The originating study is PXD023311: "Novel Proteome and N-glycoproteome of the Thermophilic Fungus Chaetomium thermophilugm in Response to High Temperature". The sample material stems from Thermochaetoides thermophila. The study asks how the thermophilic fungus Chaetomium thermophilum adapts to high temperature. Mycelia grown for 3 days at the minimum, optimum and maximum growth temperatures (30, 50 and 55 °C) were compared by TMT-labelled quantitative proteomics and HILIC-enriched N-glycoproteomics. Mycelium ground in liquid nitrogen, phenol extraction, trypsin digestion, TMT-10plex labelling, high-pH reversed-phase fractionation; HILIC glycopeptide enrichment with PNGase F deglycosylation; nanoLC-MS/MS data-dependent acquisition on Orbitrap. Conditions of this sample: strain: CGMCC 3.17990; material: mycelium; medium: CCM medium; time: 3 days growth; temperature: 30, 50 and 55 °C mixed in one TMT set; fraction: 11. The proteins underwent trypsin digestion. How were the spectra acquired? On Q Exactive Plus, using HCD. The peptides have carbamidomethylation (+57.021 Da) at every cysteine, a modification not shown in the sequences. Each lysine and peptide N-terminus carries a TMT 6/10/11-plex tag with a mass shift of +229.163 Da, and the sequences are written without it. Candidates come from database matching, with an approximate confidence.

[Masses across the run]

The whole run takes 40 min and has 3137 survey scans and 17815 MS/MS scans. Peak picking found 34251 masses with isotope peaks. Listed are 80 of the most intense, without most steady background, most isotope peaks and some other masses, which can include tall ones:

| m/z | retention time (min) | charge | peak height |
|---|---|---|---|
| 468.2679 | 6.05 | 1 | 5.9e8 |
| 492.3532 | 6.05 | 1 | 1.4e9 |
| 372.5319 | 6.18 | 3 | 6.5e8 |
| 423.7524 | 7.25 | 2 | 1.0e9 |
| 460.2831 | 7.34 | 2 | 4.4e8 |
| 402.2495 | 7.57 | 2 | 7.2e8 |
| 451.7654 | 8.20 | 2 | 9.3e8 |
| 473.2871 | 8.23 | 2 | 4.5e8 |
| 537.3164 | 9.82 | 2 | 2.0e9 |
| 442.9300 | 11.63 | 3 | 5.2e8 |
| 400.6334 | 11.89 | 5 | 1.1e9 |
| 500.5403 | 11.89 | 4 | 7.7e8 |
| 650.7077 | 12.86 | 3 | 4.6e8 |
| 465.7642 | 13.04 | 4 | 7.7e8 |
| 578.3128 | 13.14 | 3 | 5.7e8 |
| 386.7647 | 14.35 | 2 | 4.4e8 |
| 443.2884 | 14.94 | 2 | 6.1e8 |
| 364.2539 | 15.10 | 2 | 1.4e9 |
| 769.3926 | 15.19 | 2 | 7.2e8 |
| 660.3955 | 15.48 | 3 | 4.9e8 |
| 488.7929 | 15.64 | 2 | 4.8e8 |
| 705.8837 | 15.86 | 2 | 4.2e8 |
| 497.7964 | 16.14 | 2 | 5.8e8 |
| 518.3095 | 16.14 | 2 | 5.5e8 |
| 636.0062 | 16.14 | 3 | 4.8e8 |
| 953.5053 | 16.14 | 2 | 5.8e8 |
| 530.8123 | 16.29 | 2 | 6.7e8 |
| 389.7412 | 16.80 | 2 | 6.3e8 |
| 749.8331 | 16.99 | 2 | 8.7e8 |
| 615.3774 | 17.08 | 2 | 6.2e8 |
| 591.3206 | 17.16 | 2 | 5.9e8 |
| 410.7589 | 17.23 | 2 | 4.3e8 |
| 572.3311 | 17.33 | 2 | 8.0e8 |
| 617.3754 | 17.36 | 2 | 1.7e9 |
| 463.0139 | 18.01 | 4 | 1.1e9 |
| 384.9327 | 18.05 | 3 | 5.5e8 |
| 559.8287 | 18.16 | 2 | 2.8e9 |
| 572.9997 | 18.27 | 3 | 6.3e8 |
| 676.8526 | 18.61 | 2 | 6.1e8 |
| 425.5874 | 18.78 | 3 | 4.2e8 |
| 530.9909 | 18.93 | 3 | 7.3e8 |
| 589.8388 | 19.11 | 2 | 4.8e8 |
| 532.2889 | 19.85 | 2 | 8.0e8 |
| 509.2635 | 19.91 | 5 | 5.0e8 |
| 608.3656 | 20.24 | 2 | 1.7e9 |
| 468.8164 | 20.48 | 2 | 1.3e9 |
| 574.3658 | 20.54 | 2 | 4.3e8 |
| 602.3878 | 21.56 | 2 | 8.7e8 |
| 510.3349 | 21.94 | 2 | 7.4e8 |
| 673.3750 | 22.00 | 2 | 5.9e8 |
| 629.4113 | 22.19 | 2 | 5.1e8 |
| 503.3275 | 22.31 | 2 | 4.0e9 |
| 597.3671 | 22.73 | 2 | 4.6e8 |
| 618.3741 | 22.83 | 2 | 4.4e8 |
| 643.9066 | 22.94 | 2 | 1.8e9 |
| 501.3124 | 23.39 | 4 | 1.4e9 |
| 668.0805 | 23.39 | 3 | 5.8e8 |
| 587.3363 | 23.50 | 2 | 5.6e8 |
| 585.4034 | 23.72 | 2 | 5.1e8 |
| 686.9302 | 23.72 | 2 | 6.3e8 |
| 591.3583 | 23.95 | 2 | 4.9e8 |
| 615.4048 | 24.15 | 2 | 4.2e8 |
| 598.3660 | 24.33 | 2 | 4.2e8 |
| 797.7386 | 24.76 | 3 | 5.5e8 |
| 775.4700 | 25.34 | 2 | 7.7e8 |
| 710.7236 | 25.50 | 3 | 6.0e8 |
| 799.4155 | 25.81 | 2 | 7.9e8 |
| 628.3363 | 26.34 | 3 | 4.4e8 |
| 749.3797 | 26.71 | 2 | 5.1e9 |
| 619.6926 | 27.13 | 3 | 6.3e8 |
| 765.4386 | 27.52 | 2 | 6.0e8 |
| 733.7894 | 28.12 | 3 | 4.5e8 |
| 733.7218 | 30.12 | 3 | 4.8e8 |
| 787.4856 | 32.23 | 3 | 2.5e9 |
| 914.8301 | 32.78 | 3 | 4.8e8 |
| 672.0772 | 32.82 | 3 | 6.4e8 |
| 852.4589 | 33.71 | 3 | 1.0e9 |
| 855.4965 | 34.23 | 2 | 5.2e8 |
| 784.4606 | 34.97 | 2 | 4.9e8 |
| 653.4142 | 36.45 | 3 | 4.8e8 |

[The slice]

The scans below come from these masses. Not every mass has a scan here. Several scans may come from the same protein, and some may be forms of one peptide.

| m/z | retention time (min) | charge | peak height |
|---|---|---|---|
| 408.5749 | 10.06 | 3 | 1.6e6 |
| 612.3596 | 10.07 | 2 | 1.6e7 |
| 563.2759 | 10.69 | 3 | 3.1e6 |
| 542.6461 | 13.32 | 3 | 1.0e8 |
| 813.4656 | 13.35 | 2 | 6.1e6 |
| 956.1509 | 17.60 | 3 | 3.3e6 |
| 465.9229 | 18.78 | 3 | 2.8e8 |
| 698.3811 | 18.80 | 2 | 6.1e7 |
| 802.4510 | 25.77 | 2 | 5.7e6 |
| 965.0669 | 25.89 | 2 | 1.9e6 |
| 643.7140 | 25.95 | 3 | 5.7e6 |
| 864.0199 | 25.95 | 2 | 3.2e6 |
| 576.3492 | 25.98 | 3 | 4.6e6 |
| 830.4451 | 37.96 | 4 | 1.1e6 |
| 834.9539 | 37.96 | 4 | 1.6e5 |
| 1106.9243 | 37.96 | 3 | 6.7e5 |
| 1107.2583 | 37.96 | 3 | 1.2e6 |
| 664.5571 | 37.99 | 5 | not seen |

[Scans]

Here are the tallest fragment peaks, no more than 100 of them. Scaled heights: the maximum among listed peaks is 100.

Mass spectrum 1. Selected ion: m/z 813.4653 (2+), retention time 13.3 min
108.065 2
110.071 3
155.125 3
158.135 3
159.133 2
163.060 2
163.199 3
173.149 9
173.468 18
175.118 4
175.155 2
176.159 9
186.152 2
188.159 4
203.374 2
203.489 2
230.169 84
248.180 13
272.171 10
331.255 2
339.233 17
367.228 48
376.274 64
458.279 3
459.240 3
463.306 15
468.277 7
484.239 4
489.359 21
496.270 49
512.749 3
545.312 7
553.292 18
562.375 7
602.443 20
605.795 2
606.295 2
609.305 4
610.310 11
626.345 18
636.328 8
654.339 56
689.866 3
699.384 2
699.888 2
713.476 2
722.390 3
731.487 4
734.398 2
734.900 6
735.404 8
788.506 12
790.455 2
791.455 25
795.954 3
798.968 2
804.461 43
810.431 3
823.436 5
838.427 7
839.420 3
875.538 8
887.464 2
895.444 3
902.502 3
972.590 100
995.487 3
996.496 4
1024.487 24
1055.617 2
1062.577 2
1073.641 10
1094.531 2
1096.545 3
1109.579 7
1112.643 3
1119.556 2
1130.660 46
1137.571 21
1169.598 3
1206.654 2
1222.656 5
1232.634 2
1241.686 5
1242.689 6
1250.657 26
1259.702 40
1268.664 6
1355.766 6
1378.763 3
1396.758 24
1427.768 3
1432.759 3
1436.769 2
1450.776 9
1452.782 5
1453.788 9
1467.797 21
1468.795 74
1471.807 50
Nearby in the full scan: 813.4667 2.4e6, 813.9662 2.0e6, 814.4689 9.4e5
Best match: HEGTPSGELIK
How sure: 99%
Next best: -
Source protein: Putative cytoplasm protein (CTHT_0039900, G0S8P8, Chaetomium thermophilum)
Annotated peaks: 110.071 = imm(H), 230.169 = cleaved tag, 339.233 = a1, 367.228 = b1, 376.274 = y1, 468.277 = a2, 484.239 = int(PSGEL), 489.359 = y2, 496.270 = b2, 512.749 = b8 2+, 553.292 = b3, 602.443 = y3, 626.345 = a4, 636.328 = b4-H2O, 654.339 = b4, 713.476 = y4-H2O, 731.487 = y4, 788.506 = y5, 804.461 = parent-H2O 2+, 810.431 = a6, 838.427 = b6, 875.538 = y6, 895.444 = b7, 972.590 = y7, 996.496 = a8, 1024.487 = b8, 1073.641 = y8, 1109.579 = a9, 1112.643 = y9-H2O, 1119.556 = b9-H2O, 1130.660 = y9, 1137.571 = b9, 1222.656 = a10, 1232.634 = b10-H2O, 1241.686 = y10-H2O, 1242.689 = y10-H2O isotope, 1250.657 = b10, 1259.702 = y10

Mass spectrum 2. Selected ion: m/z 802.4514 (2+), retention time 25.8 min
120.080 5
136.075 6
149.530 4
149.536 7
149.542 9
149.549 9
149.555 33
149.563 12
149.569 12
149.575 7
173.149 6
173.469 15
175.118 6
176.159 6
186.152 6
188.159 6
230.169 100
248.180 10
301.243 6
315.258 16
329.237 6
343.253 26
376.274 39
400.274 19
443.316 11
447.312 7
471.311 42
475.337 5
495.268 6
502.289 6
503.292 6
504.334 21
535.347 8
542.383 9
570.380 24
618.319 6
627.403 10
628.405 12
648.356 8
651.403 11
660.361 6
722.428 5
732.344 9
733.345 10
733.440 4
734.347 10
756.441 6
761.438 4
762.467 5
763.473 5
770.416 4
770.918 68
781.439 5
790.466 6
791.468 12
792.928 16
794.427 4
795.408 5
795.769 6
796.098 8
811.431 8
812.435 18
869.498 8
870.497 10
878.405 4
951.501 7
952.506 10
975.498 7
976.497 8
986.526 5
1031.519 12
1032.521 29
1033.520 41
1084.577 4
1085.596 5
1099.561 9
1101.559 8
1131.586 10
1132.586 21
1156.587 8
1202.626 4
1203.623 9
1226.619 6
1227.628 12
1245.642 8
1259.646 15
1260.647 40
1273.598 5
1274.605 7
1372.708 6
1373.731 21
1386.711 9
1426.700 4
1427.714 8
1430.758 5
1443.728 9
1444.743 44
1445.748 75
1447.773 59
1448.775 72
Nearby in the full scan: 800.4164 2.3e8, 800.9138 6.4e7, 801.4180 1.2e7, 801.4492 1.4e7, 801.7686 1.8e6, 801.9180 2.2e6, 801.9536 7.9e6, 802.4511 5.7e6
Best match: LGAVGYCFGAK selected as M+3
How sure: 99%
Next best: -
Source protein: Putative cytoplasm protein (CTHT_0039900, G0S8P8, Chaetomium thermophilum)
Annotated peaks: 120.080 = imm(F), 136.075 = imm(Y), 230.169 = cleaved tag, 315.258 = a1, 343.253 = b1, 376.274 = y1, 400.274 = b2, 443.316 = a3, 447.312 = y2, 471.311 = b3, 504.334 = y3, 542.383 = a4, 570.380 = b4, 627.403 = b5, 628.405 = b5 isotope, 651.403 = y4, 762.467 = a6, 763.473 = a6 isotope, 790.466 = b6, 791.468 = b6 isotope, 811.431 = y5, 812.435 = y5 isotope, 1031.519 = y7, 1032.521 = y7 isotope, 1033.520 = y7 2nd isotope

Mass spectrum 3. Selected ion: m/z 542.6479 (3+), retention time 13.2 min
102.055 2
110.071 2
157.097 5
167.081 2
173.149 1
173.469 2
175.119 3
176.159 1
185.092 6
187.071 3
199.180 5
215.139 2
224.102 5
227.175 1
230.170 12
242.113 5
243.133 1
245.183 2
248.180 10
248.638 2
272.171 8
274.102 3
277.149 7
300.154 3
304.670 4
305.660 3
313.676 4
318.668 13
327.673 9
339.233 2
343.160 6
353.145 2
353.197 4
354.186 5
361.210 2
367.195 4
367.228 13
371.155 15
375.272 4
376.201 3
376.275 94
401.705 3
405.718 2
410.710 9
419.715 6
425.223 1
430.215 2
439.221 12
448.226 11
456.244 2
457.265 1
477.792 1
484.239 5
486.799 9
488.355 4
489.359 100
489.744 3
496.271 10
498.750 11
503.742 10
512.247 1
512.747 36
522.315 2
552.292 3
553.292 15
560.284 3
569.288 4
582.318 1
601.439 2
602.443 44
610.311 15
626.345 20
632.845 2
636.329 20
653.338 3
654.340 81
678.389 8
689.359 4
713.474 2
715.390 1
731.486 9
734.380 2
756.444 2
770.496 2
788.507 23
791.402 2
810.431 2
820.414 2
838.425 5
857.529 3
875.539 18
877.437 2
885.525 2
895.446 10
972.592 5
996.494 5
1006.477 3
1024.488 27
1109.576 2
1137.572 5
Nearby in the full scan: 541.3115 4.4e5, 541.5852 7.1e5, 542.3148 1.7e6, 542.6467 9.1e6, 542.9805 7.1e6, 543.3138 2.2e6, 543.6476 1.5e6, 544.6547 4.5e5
Same neutral mass as scan 1, in a different charge state and at about the same time. Recurring here: scan 1's b9, y1, y2, y3, y4, y5, y6 and y7.
Best match: HEGTPSGELIK
How sure: 99%
Next best: -
Source protein: Putative cytoplasm protein (CTHT_0039900, G0S8P8, Chaetomium thermophilum)
Annotated peaks: 102.055 = imm(E), 110.071 = imm(H), 157.097 = int(PS-CO), 167.081 = int(PS-H2O), 185.092 = int(PS), 187.071 = int(EG), 199.180 = int(LI-CO), 215.139 = int(EL-CO), 224.102 = int(PSG-H2O), 227.175 = int(LI), 230.170 = cleaved tag, 242.113 = int(PSG), 243.133 = int(EL), 245.183 = y2 2+, 248.638 = b2 2+, 274.102 = int(SGE), 277.149 = b3 2+, 300.154 = int(GEL), 318.668 = b4-H2O 2+, 327.673 = b4 2+, 339.233 = a1, 343.160 = int(GTPS), 367.195 = b5-H2O 2+, 367.228 = b1, 371.155 = int(PSGE), 376.201 = b5 2+, 376.275 = y1, 410.710 = b6-H2O 2+, 419.715 = b6 2+, 439.221 = b7-H2O 2+, 448.226 = b7 2+, 477.792 = y7-H2O 2+, 484.239 = int(PSGEL), 486.799 = y7 2+, 489.359 = y2, 496.271 = b2, 503.742 = b8-H2O 2+, 512.747 = b8 2+, 553.292 = b3, 560.284 = b9-H2O 2+, 569.288 = b9 2+, 602.443 = y3, 626.345 = a4, 636.329 = b4-H2O, 654.340 = b4, 713.474 = y4-H2O, 731.486 = y4, 770.496 = y5-H2O, 788.507 = y5, 810.431 = a6, 820.414 = b6-H2O, 838.425 = b6, 857.529 = y6-H2O, 875.539 = y6, 877.437 = b7-H2O, 895.446 = b7, 972.592 = y7, 996.494 = a8, 1006.477 = b8-H2O, 1024.488 = b8, 1109.576 = a9, 1137.572 = b9

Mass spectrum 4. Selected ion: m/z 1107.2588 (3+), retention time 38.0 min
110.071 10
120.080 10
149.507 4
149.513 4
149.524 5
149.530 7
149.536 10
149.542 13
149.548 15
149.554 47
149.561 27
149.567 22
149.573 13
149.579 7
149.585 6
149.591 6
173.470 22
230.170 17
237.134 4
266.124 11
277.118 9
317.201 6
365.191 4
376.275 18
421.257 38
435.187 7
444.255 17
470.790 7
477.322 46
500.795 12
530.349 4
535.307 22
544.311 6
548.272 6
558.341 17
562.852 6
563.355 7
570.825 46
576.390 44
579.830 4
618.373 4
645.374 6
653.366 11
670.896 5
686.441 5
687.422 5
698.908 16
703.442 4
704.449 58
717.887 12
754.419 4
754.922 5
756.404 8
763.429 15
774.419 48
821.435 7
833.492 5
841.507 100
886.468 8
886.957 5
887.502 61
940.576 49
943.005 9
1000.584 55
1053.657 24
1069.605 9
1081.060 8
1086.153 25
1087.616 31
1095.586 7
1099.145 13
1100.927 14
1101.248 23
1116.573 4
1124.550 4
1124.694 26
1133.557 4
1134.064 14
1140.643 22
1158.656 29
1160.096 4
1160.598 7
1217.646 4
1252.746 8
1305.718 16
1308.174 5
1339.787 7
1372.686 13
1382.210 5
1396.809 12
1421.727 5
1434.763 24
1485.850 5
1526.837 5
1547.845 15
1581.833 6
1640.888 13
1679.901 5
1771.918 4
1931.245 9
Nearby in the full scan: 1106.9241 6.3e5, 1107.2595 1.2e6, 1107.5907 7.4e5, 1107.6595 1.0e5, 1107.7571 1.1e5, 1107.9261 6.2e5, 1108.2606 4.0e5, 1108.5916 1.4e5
Best match: SQLSEILSAFELMDEGSQALVHQVTK selected as M+1
How sure: 99%
Next best: -
Source protein: D-2-hydroxyglutarate dehydrogenase, mitochondrial (CTHT_0069840, G0SHF5, Chaetomium thermophilum)
Annotated peaks: 110.071 = imm(H), 120.080 = imm(F), 230.170 = cleaved tag, 237.134 = int(VH), 266.124 = int(HQ), 277.118 = int(FE), 317.201 = b1, 365.191 = int(VHQ), 376.275 = y1, 421.257 = y5 2+, 435.187 = int(SAFE), 470.790 = y6 2+, 477.322 = y2, 530.349 = a3, 558.341 = b3, 562.852 = y8 2+, 563.355 = y8 2+ isotope, 576.390 = y3, 618.373 = y9-NH3 2+, 645.374 = b4, 686.441 = y4-H2O, 687.422 = y4-NH3, 698.908 = y11 2+, 704.449 = y4, 754.419 = y12-H2O 2+, 754.922 = y12-NH3 2+, 756.404 = b5-H2O, 763.429 = y12 2+, 774.419 = b5, 841.507 = y5, 886.468 = y14 2+, 887.502 = b6, 940.576 = y6, 943.005 = y15 2+, 1000.584 = b7, 1053.657 = y7, 1069.605 = b8-H2O, 1081.060 = y17 2+, 1087.616 = b8, 1100.927 = parent-H2O 3+, 1101.248 = parent-NH3 3+, 1116.573 = y18 2+, 1124.694 = y8, 1140.643 = b9-H2O, 1158.656 = b9, 1160.096 = y19 2+, 1160.598 = y19 2+ isotope, 1252.746 = y9, 1305.718 = b10, 1339.787 = y10, 1396.809 = y11, 1421.727 = b24 2+, 1434.763 = b11, 1547.845 = b12, 1640.888 = y13, 1771.918 = y14

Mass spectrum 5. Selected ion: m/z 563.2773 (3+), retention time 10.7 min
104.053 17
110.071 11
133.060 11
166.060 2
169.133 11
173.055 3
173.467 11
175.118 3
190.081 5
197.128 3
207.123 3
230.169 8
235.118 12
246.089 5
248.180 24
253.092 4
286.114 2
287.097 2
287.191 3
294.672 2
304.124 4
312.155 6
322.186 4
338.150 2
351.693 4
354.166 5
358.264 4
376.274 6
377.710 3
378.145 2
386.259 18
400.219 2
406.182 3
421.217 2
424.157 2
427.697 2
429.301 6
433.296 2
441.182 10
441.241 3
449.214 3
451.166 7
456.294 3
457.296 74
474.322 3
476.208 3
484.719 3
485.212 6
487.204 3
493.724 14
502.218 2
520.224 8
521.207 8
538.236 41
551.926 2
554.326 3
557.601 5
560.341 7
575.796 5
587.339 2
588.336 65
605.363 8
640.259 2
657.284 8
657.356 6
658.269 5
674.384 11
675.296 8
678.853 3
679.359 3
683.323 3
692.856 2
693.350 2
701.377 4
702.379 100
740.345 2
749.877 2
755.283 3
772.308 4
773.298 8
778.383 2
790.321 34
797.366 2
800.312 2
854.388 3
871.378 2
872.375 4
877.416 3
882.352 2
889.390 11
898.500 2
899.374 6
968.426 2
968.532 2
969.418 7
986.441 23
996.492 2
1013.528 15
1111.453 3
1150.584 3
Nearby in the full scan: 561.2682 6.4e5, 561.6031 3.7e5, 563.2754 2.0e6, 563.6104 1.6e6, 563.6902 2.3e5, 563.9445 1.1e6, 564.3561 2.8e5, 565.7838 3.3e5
Best match: GVAMNPVDHPHGGGN
How sure: 99%
Next best: -
Source protein: 60S ribosomal protein L2-like protein (CTHT_0023090, G0S4P8, Chaetomium thermophilum)
Annotated peaks: 104.053 = imm(M), 110.071 = imm(H), 133.060 = y1, 169.133 = int(PV-CO), 173.055 = y2-NH3, 190.081 = y2, 197.128 = int(PV), 207.123 = int(HP-CO), 230.169 = cleaved tag, 235.118 = int(HP), 246.089 = int(MN), 253.092 = int(DH), 286.114 = y4-H2O, 287.097 = y4-NH3, 287.191 = b1, 304.124 = y4, 312.155 = int(PVD), 338.150 = y7 2+, 358.264 = a2, 386.259 = b2, 406.182 = int(PHGGG), 424.157 = y5-NH3, 429.301 = a3, 441.182 = y5, 449.214 = int(PVDH), 457.296 = b3, 484.719 = y10-H2O 2+, 485.212 = y10-NH3 2+, 487.204 = int(DHPH), 493.724 = y10 2+, 521.207 = y6-NH3, 538.236 = y6, 557.601 = parent-NH3 3+, 560.341 = a4, 575.796 = b9 2+, 588.336 = b4, 658.269 = y7-NH3, 674.384 = a5, 675.296 = y7, 683.323 = int(PVDHPH), 692.856 = b11 2+, 702.379 = b5, 749.877 = b13 2+, 772.308 = y8-H2O, 773.298 = y8-NH3, 778.383 = b14 2+, 790.321 = y8, 871.378 = y9-H2O, 889.390 = y9, 898.500 = b7, 968.426 = y10-H2O, 969.418 = y10-NH3, 986.441 = y10, 996.492 = b8-NH3, 1013.528 = b8, 1150.584 = b9

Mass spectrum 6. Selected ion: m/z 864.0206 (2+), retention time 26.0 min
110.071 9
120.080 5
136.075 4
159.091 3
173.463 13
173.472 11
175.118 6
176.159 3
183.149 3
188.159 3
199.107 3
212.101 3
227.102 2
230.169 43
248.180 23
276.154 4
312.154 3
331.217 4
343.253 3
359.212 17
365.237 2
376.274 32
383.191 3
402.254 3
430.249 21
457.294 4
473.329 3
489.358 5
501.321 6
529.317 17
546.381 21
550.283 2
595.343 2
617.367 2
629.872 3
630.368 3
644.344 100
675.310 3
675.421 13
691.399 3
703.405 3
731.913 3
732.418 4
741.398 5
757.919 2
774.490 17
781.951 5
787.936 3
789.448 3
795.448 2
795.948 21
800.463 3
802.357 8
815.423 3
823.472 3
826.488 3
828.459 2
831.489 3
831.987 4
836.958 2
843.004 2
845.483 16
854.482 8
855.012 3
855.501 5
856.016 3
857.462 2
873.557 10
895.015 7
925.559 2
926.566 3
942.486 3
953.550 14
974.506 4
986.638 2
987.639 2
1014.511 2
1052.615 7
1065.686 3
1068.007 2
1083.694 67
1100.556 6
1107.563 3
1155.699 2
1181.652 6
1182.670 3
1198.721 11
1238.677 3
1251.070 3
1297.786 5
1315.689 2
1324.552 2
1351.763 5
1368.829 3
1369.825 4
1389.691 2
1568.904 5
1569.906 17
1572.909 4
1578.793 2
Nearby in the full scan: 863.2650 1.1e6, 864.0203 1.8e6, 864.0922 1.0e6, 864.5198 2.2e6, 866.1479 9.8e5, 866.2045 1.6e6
Best match: EAVDPIVVEGIK
How sure: 99%
Next best: -
Source protein: Putative cytoplasm protein (CTHT_0039900, G0S8P8, Chaetomium thermophilum)
Annotated peaks: 230.169 = cleaved tag, 312.154 = int(VDP), 331.217 = a1, 359.212 = b1, 376.274 = y1, 383.191 = int(AVDP), 402.254 = a2, 430.249 = b2, 489.358 = y2, 501.321 = a3, 529.317 = b3, 546.381 = y3, 595.343 = int(PIVVEG), 644.344 = b4, 675.421 = y4, 741.398 = b5, 774.490 = y5, 826.488 = a6, 854.482 = b6, 855.012 = parent-H2O 2+, 855.501 = parent-NH3 2+, 873.557 = y6, 925.559 = a7, 953.550 = b7, 986.638 = y7, 987.639 = y7 isotope, 1052.615 = b8, 1065.686 = y8-H2O, 1083.694 = y8, 1181.652 = b9, 1198.721 = y9, 1238.677 = b10, 1297.786 = y10, 1351.763 = b11, 1368.829 = y11, 1369.825 = y11 isotope

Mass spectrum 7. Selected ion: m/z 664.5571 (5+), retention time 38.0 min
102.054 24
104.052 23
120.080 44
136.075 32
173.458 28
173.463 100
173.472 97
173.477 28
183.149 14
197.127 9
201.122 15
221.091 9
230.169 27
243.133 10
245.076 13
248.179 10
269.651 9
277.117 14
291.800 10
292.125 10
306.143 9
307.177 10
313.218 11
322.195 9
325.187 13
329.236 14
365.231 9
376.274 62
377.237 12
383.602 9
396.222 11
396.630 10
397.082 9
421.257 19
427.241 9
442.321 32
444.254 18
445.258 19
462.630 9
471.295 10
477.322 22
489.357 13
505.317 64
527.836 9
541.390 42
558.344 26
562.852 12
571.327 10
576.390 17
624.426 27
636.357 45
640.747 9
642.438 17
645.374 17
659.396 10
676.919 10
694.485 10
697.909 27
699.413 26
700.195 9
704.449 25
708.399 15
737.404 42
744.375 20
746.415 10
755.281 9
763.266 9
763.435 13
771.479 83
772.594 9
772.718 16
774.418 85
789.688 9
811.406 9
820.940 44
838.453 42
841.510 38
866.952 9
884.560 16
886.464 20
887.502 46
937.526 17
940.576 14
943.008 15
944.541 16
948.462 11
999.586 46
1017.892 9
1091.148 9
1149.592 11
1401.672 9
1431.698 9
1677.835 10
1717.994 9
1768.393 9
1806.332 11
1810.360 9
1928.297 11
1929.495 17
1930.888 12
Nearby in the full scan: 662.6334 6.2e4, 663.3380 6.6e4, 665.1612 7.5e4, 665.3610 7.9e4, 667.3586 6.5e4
Best match: SQLSEILSAFELMDEGSQALVHQVTK
How sure: 99%
Next best: -
Source protein: D-2-hydroxyglutarate dehydrogenase, mitochondrial (CTHT_0069840, G0SHF5, Chaetomium thermophilum)
Annotated peaks: 102.054 = imm(E), 104.052 = imm(M), 120.080 = imm(F), 230.169 = cleaved tag, 306.143 = int(SAF), 376.274 = y1, 421.257 = y5 2+, 445.258 = b2, 477.322 = y2, 558.344 = b3, 562.852 = y8 2+, 576.390 = y3, 645.374 = b4, 704.449 = y4, 763.435 = y12 2+, 774.418 = b5, 820.940 = y13 2+, 841.510 = y5, 886.464 = y14 2+, 887.502 = b6, 940.576 = y6, 943.008 = y15 2+

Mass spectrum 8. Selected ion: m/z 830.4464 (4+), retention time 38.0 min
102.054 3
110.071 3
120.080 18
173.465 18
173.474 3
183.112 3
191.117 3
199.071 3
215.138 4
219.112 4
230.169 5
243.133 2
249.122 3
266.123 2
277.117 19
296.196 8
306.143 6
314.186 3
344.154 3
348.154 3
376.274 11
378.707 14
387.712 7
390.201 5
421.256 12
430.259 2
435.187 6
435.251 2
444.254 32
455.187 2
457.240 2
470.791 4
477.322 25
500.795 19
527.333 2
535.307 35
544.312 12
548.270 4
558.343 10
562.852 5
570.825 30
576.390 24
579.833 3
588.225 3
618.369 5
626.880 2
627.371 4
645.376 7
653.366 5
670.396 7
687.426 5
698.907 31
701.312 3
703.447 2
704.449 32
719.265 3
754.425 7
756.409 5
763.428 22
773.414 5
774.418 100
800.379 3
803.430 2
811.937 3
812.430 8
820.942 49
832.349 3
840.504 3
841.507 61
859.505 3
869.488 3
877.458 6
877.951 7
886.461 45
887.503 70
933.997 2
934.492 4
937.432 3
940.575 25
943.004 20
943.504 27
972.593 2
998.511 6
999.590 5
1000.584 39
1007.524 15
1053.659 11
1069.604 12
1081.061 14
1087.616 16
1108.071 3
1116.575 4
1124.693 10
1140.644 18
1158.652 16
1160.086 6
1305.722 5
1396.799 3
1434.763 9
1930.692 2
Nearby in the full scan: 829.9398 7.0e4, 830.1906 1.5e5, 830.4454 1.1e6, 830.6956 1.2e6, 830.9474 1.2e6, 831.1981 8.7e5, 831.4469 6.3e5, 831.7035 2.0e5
The same neutral mass as scan 7, in a different charge state and at about the same time. Shared peaks include that scan's y5, y5 2+, y6, y8 2+, y12 2+, y13 2+, y14 2+ and y15 2+.
Best match: SQLSEILSAFELMDEGSQALVHQVTK
How sure: 99%
Next best: -
Source protein: D-2-hydroxyglutarate dehydrogenase, mitochondrial (CTHT_0069840, G0SHF5, Chaetomium thermophilum)
Annotated peaks: 102.054 = imm(E), 110.071 = imm(H), 120.080 = imm(F), 191.117 = int(AF-CO), 215.138 = int(EI-CO), 219.112 = int(AF), 230.169 = cleaved tag, 243.133 = int(EI), 249.122 = int(FE-CO), 266.123 = int(HQ), 277.117 = int(FE), 306.143 = int(SAF), 344.154 = int(GSQA), 348.154 = int(AFE), 376.274 = y1, 390.201 = int(FEL), 421.256 = y5 2+, 435.187 = int(SAFE), 470.791 = y6 2+, 477.322 = y2, 527.333 = y7 2+, 558.343 = b3, 562.852 = y8 2+, 576.390 = y3, 618.369 = y9-NH3 2+, 626.880 = y9 2+, 645.376 = b4, 670.396 = y10 2+, 687.426 = y4-NH3, 698.907 = y11 2+, 704.449 = y4, 754.425 = y12-H2O 2+, 756.409 = b5-H2O, 763.428 = y12 2+, 774.418 = b5, 811.937 = y13-H2O 2+, 812.430 = y13-NH3 2+, 820.942 = y13 2+, 841.507 = y5, 859.505 = a6, 869.488 = b6-H2O, 877.458 = y14-H2O 2+, 877.951 = y14-NH3 2+, 886.461 = y14 2+, 887.503 = b6, 933.997 = y15-H2O 2+, 934.492 = y15-NH3 2+, 940.575 = y6, 943.004 = y15 2+, 943.504 = y15 2+ isotope, 972.593 = a7, 998.511 = y16-H2O 2+, 1000.584 = b7, 1007.524 = y16 2+, 1053.659 = y7, 1069.604 = b8-H2O, 1081.061 = y17 2+, 1087.616 = b8, 1108.071 = y18-NH3 2+, 1116.575 = y18 2+, 1124.693 = y8, 1140.644 = b9-H2O, 1158.652 = b9, 1160.086 = y19 2+, 1305.722 = b10, 1396.799 = y11, 1434.763 = b11

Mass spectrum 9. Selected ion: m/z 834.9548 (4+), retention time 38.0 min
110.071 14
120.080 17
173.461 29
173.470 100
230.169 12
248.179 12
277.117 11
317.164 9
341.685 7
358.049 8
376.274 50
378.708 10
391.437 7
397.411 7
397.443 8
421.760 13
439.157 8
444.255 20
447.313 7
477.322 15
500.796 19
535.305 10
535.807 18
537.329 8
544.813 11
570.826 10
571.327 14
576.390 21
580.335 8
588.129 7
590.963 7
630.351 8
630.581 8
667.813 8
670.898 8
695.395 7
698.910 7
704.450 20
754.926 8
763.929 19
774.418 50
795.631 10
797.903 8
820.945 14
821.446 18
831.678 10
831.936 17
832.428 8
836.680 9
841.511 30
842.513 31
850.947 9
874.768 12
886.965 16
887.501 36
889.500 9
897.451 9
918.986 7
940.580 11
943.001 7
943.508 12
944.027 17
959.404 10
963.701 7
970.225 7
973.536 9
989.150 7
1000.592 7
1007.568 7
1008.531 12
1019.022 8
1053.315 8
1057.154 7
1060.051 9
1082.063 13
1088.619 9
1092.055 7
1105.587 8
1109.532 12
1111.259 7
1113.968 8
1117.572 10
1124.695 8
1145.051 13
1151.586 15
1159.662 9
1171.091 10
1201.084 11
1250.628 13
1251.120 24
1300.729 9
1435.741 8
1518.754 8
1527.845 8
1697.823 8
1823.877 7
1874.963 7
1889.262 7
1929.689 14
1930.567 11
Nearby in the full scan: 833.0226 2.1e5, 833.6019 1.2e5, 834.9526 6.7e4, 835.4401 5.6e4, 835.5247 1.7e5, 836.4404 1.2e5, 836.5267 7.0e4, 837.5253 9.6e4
Best match: SQLSEILSAFELM[Oxidation]DEGSQALVHQVTK selected as M+2
How sure: 90%
Next best: -
Source protein: D-2-hydroxyglutarate dehydrogenase, mitochondrial (CTHT_0069840, G0SHF5, Chaetomium thermophilum)
Annotated peaks: 110.071 = imm(H), 120.080 = imm(F), 230.169 = cleaved tag, 376.274 = y1, 477.322 = y2, 576.390 = y3, 698.910 = y11 2+, 704.450 = y4, 754.926 = y12-NH3 2+, 774.418 = b5, 820.945 = y13 2+, 821.446 = y13 2+ isotope, 841.511 = y5, 842.513 = y5 isotope, 887.501 = b6, 940.580 = y6, 1000.592 = b7, 1124.695 = y8, 1874.963 = b15-CH4SO

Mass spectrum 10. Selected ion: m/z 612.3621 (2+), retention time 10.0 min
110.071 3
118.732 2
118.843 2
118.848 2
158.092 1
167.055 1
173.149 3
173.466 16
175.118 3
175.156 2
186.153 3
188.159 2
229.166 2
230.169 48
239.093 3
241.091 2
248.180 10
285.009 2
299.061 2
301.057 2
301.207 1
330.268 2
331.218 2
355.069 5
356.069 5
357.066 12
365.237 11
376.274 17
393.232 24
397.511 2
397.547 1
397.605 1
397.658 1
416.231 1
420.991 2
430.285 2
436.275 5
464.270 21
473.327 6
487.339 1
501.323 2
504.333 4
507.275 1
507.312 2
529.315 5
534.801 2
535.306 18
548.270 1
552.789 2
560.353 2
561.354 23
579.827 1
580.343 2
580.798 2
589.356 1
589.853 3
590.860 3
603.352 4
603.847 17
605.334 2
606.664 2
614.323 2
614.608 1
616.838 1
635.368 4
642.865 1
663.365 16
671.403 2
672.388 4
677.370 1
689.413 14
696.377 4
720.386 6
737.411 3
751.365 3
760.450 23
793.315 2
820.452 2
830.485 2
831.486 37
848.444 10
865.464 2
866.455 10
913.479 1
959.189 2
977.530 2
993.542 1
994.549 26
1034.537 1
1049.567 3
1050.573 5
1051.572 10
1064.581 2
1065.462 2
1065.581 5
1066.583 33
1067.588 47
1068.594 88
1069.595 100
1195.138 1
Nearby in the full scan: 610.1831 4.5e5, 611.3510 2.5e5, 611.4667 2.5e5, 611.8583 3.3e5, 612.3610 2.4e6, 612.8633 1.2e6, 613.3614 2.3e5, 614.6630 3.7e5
Best match: YAAQGQK
How sure: 99%
Next best: -
Source protein: 60S ribosomal protein L2-like protein (CTHT_0023090, G0S4P8, Chaetomium thermophilum)
Annotated peaks: 230.169 = cleaved tag, 365.237 = a1, 376.274 = y1, 393.232 = b1, 436.275 = a2, 464.270 = b2, 504.333 = y2, 507.312 = a3, 535.306 = b3, 561.354 = y3, 603.352 = parent-H2O 2+, 603.847 = parent-NH3 2+, 635.368 = a4, 663.365 = b4, 671.403 = y4-H2O, 672.388 = y4-NH3, 689.413 = y4, 720.386 = b5, 760.450 = y5, 820.452 = a6, 831.486 = y6, 848.444 = b6

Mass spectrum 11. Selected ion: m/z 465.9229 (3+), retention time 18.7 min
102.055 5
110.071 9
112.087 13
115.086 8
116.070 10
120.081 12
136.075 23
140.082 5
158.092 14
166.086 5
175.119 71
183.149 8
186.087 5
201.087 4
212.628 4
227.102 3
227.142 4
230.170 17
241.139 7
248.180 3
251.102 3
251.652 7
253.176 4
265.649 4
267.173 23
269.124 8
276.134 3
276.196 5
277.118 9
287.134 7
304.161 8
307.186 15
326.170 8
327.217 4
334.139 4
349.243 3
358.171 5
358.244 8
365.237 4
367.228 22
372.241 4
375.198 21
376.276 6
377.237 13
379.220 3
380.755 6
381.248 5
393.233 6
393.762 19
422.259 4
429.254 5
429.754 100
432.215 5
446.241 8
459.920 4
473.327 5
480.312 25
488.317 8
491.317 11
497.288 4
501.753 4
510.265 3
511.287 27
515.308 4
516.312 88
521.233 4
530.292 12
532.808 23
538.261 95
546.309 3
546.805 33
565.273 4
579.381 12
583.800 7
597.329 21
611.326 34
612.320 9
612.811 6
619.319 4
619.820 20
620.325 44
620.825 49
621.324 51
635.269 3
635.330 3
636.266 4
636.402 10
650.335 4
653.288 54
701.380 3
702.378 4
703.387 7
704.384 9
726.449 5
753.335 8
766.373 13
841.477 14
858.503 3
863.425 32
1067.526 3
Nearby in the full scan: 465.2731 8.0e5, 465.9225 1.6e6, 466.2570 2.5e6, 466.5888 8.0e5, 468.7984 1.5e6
Best match: FRPLDYAER
How sure: 99%
Next best: -
Source protein: 60S ribosomal protein L2-like protein (CTHT_0023090, G0S4P8, Chaetomium thermophilum)
Annotated peaks: 102.055 = imm(E), 112.087 = imm(R-NH3), 120.081 = imm(F), 136.075 = imm(Y), 158.092 = y1-NH3, 175.119 = y1, 201.087 = int(AE), 230.170 = cleaved tag, 267.173 = b2 2+, 287.134 = y2-NH3, 304.161 = y2, 307.186 = b3-NH3 2+, 326.170 = int(PLD), 349.243 = a1, 358.171 = y3-NH3, 372.241 = b4 2+, 375.198 = y3, 377.237 = b1, 429.754 = b5 2+, 432.215 = y7 2+, 459.920 = parent-H2O 3+, 501.753 = y8-NH3 2+, 510.265 = y8 2+, 511.287 = b6 2+, 516.312 = b2-NH3, 521.233 = y4-NH3, 538.261 = y4, 546.805 = b7 2+, 611.326 = b8 2+, 636.266 = y5-NH3, 653.288 = y5, 726.449 = b4-NH3, 766.373 = y6, 841.477 = b5-NH3, 858.503 = b5, 863.425 = y7

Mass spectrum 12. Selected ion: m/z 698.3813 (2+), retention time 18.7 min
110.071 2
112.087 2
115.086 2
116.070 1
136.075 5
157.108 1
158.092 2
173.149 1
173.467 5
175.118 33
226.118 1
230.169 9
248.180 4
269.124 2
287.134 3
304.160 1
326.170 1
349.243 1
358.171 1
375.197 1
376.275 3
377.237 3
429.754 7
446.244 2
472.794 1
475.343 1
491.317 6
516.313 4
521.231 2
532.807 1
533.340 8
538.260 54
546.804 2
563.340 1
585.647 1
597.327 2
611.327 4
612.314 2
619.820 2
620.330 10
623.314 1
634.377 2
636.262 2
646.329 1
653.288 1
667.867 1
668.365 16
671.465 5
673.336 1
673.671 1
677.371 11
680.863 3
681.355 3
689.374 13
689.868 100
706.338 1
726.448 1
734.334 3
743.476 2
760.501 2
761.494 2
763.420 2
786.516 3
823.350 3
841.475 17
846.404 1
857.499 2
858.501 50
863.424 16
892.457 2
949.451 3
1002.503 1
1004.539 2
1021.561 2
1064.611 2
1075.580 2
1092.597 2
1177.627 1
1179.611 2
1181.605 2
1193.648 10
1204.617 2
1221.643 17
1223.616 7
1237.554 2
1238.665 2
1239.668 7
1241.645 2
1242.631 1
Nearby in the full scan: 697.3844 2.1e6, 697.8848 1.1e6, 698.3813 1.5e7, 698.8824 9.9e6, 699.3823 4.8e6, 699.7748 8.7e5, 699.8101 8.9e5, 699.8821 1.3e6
Same neutral mass as scan 11, in a different charge state and at about the same time. The peaks in common include scan 11's b7 2+, b8 2+, y1, y2, y3, y4, y5 and y7.
Best match: FRPLDYAER
How sure: 99%
Next best: -
Source protein: 60S ribosomal protein L2-like protein (CTHT_0023090, G0S4P8, Chaetomium thermophilum)
Annotated peaks: 112.087 = imm(R-NH3), 136.075 = imm(Y), 157.108 = y1-H2O, 158.092 = y1-NH3, 175.118 = y1, 230.169 = cleaved tag, 287.134 = y2-NH3, 304.160 = y2, 326.170 = int(PLD), 349.243 = a1, 358.171 = y3-NH3, 375.197 = y3, 377.237 = b1, 429.754 = b5 2+, 516.313 = b2-NH3, 521.231 = y4-NH3, 533.340 = b2, 538.260 = y4, 546.804 = b7 2+, 611.327 = b8 2+, 636.262 = y5-NH3, 653.288 = y5, 689.374 = parent-H2O 2+, 689.868 = parent-NH3 2+, 726.448 = b4-NH3, 743.476 = b4, 841.475 = b5-NH3, 846.404 = y7-NH3, 858.501 = b5, 863.424 = y7, 1002.503 = y8-NH3, 1004.539 = b6-NH3, 1021.561 = b6, 1064.611 = a7, 1075.580 = b7-NH3, 1092.597 = b7, 1193.648 = a8, 1204.617 = b8-NH3, 1221.643 = b8

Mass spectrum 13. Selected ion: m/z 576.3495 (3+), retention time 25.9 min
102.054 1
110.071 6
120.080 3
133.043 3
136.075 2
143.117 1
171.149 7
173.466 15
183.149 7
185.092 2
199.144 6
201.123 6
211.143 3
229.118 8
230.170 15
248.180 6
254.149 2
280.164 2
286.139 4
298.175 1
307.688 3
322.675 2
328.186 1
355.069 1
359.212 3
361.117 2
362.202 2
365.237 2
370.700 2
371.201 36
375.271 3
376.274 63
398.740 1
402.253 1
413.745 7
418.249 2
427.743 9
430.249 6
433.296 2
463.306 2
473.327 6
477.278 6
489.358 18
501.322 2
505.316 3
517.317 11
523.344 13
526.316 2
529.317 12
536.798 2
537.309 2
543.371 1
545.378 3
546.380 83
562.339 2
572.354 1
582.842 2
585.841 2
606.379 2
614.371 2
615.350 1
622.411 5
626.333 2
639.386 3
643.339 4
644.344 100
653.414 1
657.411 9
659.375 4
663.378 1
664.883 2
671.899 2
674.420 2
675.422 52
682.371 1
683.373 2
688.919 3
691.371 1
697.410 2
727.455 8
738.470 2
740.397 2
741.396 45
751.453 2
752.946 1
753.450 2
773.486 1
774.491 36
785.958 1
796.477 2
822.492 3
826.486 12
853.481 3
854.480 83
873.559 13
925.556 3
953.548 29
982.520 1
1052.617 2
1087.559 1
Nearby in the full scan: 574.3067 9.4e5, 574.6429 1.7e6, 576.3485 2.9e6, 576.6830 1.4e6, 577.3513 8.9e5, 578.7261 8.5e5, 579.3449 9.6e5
The same neutral mass as scan 6, at another charge and at about the same time. Shared peaks include that scan's b7, b8, y1, y2, y3, y4, y5 and y6.
Best match: EAVDPIVVEGIK
How sure: 99%
Next best: -
Source protein: Putative cytoplasm protein (CTHT_0039900, G0S8P8, Chaetomium thermophilum)
Annotated peaks: 102.054 = imm(E), 171.149 = int(VV-CO), 183.149 = int(PI-CO), 199.144 = int(VV), 201.123 = int(VE-CO), 211.143 = int(PI), 229.118 = int(VE), 230.170 = cleaved tag, 286.139 = int(AVD), 328.186 = int(VVE), 359.212 = b1, 376.274 = y1, 402.253 = a2, 430.249 = b2, 489.358 = y2, 501.322 = a3, 529.317 = b3, 546.380 = y3, 626.333 = b4-H2O, 644.344 = b4, 657.411 = y4-H2O, 675.422 = y4, 741.396 = b5, 774.491 = y5, 826.486 = a6, 854.480 = b6, 873.559 = y6, 925.556 = a7, 953.548 = b7, 1052.617 = b8

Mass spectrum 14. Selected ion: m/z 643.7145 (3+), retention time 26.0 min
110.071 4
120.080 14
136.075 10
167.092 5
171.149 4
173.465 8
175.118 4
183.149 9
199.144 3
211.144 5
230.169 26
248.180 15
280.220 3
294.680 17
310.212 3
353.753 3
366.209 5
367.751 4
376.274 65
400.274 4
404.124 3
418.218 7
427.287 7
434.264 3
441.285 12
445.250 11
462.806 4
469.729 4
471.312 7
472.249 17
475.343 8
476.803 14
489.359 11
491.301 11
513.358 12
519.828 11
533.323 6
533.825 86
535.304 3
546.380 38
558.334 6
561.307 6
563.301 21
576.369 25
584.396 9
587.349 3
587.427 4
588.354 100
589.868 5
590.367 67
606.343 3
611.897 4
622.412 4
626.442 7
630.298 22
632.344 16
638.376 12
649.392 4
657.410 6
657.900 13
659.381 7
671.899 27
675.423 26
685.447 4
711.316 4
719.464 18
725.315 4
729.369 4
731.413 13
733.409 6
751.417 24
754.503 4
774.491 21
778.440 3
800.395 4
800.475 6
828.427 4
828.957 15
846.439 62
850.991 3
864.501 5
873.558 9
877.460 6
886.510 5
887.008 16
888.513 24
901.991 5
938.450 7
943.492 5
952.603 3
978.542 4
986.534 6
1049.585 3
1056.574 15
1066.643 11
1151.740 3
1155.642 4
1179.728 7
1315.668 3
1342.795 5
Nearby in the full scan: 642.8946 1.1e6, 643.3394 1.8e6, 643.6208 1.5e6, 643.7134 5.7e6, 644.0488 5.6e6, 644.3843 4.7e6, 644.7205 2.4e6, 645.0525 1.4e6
Against scan 13, the neutral mass is about 202.09 Da heavier. The two peak together, so the shorter may have broken off the longer in the ion source. Recurring here: that scan's y1, y2, y3, y4, y5 and y6. Shifted by that mass: scan 13's b1 to 561.307 (b3 here), b2 to 632.344 (b4 here), b3 to 731.413 (b5 here), b4 to 846.439 (b6 here), b5 to 943.492 (b7 here).
Best match: TTEAVDPIVVEGIK
How sure: 99%
Next best: -
Source protein: Putative cytoplasm protein (CTHT_0039900, G0S8P8, Chaetomium thermophilum)
Annotated peaks: 230.169 = cleaved tag, 310.212 = int(PIV), 376.274 = y1, 489.359 = y2, 546.380 = y3, 561.307 = b3, 632.344 = b4, 657.410 = y4-H2O, 675.423 = y4, 731.413 = b5, 774.491 = y5, 828.427 = b6-H2O, 846.439 = b6, 873.558 = y6, 943.492 = b7, 1056.574 = b8, 1155.642 = b9

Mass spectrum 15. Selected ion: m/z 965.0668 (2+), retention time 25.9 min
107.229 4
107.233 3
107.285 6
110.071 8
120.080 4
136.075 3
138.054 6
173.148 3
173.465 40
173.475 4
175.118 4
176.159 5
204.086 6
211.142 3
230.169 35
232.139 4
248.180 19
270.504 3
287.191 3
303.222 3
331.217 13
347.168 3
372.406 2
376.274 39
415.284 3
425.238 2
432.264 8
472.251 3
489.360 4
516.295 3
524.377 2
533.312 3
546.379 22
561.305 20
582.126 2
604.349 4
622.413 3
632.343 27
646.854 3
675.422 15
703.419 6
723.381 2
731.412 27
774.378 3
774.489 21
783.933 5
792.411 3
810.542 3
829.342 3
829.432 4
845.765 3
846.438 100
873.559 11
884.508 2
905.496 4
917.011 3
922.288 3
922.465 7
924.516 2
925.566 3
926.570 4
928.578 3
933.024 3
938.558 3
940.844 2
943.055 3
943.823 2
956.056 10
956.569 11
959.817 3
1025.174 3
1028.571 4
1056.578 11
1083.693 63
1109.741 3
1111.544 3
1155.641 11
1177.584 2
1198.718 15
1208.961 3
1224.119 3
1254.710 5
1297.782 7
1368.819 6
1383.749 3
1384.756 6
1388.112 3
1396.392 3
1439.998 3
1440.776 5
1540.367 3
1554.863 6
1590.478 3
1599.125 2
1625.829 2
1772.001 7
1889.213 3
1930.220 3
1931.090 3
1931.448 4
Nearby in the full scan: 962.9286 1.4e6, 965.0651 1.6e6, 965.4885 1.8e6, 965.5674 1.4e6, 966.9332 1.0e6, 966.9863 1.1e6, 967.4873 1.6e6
The same neutral mass as scan 14, in a different charge state and at about the same time. The peaks in common include scan 14's b8, b9, y1, y2, y3, y4, y5 and y6.
Best match: TTEAVDPIVVEGIK
How sure: 99%
Next best: -
Source protein: Putative cytoplasm protein (CTHT_0039900, G0S8P8, Chaetomium thermophilum)
Annotated peaks: 211.142 = int(PI), 230.169 = cleaved tag, 303.222 = a1, 331.217 = b1, 376.274 = y1, 425.238 = int(VDPI), 432.264 = b2, 489.360 = y2, 533.312 = a3, 546.379 = y3, 561.305 = b3, 604.349 = a4, 632.343 = b4, 675.422 = y4, 703.419 = a5, 731.412 = b5, 774.489 = y5, 846.438 = b6, 873.559 = y6, 956.056 = parent-H2O 2+, 1056.578 = b8, 1083.693 = y8, 1155.641 = b9, 1198.718 = y9, 1254.710 = b10, 1297.782 = y10, 1368.819 = y11, 1383.749 = b11, 1384.756 = b11 isotope, 1440.776 = b12

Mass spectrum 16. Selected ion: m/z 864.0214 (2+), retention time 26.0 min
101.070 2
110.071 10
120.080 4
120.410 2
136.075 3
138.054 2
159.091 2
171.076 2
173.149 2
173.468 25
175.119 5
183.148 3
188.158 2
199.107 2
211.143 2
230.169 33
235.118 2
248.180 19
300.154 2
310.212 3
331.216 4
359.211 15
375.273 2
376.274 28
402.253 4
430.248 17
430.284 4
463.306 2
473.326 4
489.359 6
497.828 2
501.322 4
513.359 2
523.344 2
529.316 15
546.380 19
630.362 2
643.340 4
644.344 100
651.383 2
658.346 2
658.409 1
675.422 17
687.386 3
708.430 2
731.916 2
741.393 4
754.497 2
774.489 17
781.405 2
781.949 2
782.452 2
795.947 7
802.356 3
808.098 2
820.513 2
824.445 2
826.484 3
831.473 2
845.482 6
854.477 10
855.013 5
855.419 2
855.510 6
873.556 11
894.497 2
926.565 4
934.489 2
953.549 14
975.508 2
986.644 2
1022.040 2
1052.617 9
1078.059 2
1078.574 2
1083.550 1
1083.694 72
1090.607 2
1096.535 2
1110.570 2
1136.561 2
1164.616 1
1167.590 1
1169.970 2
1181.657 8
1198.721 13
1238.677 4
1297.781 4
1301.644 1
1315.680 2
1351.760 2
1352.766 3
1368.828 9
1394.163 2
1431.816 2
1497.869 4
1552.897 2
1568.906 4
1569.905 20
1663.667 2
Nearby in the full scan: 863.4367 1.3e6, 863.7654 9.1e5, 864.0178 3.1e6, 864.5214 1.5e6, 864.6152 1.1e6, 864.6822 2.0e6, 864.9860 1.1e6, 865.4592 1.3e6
The same neutral mass as scan 13, at another charge and at about the same time. The peaks in common include that scan's b7, b8, y1, y2, y3, y4, y5 and y6.
Best match: EAVDPIVVEGIK
How sure: 99%
Next best: -
Source protein: Putative cytoplasm protein (CTHT_0039900, G0S8P8, Chaetomium thermophilum)
Annotated peaks: 183.148 = int(PI-CO), 211.143 = int(PI), 230.169 = cleaved tag, 300.154 = int(EGI), 310.212 = int(PIV), 331.216 = a1, 359.211 = b1, 376.274 = y1, 402.253 = a2, 430.248 = b2, 489.359 = y2, 501.322 = a3, 529.316 = b3, 546.380 = y3, 644.344 = b4, 675.422 = y4, 741.393 = b5, 774.489 = y5, 826.484 = a6, 854.477 = b6, 855.013 = parent-H2O 2+, 855.510 = parent-NH3 2+, 873.556 = y6, 953.549 = b7, 986.644 = y7, 1052.617 = b8, 1083.694 = y8, 1181.657 = b9, 1198.721 = y9, 1238.677 = b10, 1297.781 = y10, 1351.760 = b11, 1352.766 = b11 isotope, 1368.828 = y11

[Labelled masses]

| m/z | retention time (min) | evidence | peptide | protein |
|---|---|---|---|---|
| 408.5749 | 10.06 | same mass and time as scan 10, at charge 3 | YAAQGQK | 60S ribosomal protein L2-like protein (G0S4P8) |
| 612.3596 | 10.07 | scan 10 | YAAQGQK | 60S ribosomal protein L2-like protein (G0S4P8) |
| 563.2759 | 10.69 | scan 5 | GVAMNPVDHPHGGGN | 60S ribosomal protein L2-like protein (G0S4P8) |
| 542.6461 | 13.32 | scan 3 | HEGTPSGELIK | Putative cytoplasm protein (G0S8P8) |
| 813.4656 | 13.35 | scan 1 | HEGTPSGELIK | Putative cytoplasm protein (G0S8P8) |
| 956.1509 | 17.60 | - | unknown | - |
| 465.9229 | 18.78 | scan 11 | FRPLDYAER | 60S ribosomal protein L2-like protein (G0S4P8) |
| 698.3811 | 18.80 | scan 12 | FRPLDYAER | 60S ribosomal protein L2-like protein (G0S4P8) |
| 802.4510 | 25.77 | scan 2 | LGAVGYCFGAK selected as M+3 | Putative cytoplasm protein (G0S8P8) |
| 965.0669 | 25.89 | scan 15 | TTEAVDPIVVEGIK | Putative cytoplasm protein (G0S8P8) |
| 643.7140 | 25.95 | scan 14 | TTEAVDPIVVEGIK | Putative cytoplasm protein (G0S8P8) |
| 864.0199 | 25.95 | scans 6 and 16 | EAVDPIVVEGIK | Putative cytoplasm protein (G0S8P8) |
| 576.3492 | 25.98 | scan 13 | EAVDPIVVEGIK | Putative cytoplasm protein (G0S8P8) |
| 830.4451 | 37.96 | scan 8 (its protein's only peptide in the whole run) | SQLSEILSAFELMDEGSQALVHQVTK | D-2-hydroxyglutarate dehydrogenase, mitochondrial (G0SHF5) (rests on one peptide) |
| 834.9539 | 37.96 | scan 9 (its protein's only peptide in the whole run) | SQLSEILSAFELM[Oxidation]DEGSQALVHQVTK selected as M+2 | D-2-hydroxyglutarate dehydrogenase, mitochondrial (G0SHF5) (rests on one peptide) |
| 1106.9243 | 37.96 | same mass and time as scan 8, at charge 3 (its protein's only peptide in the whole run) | SQLSEILSAFELMDEGSQALVHQVTK | D-2-hydroxyglutarate dehydrogenase, mitochondrial (G0SHF5) (rests on one peptide) |
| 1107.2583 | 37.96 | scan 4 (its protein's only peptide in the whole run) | SQLSEILSAFELMDEGSQALVHQVTK selected as M+1 | D-2-hydroxyglutarate dehydrogenase, mitochondrial (G0SHF5) (rests on one peptide) |
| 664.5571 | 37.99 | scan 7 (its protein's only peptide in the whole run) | SQLSEILSAFELMDEGSQALVHQVTK | D-2-hydroxyglutarate dehydrogenase, mitochondrial (G0SHF5) (rests on one peptide) |

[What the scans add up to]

- Scans 1, 2, 3, 6, 13, 14, 15 and 16: 4 peptides of Putative cytoplasm protein (CTHT_0039900, G0S8P8, Chaetomium thermophilum). These scans cover residues 16-26, 112-125 and 136-146 of its 252 residues.
- Scans 5, 10, 11 and 12: 3 peptides of 60S ribosomal protein L2-like protein (CTHT_0023090, G0S4P8, Chaetomium thermophilum). These scans cover residues 29-37, 201-215 and 228-234 of its 254 residues.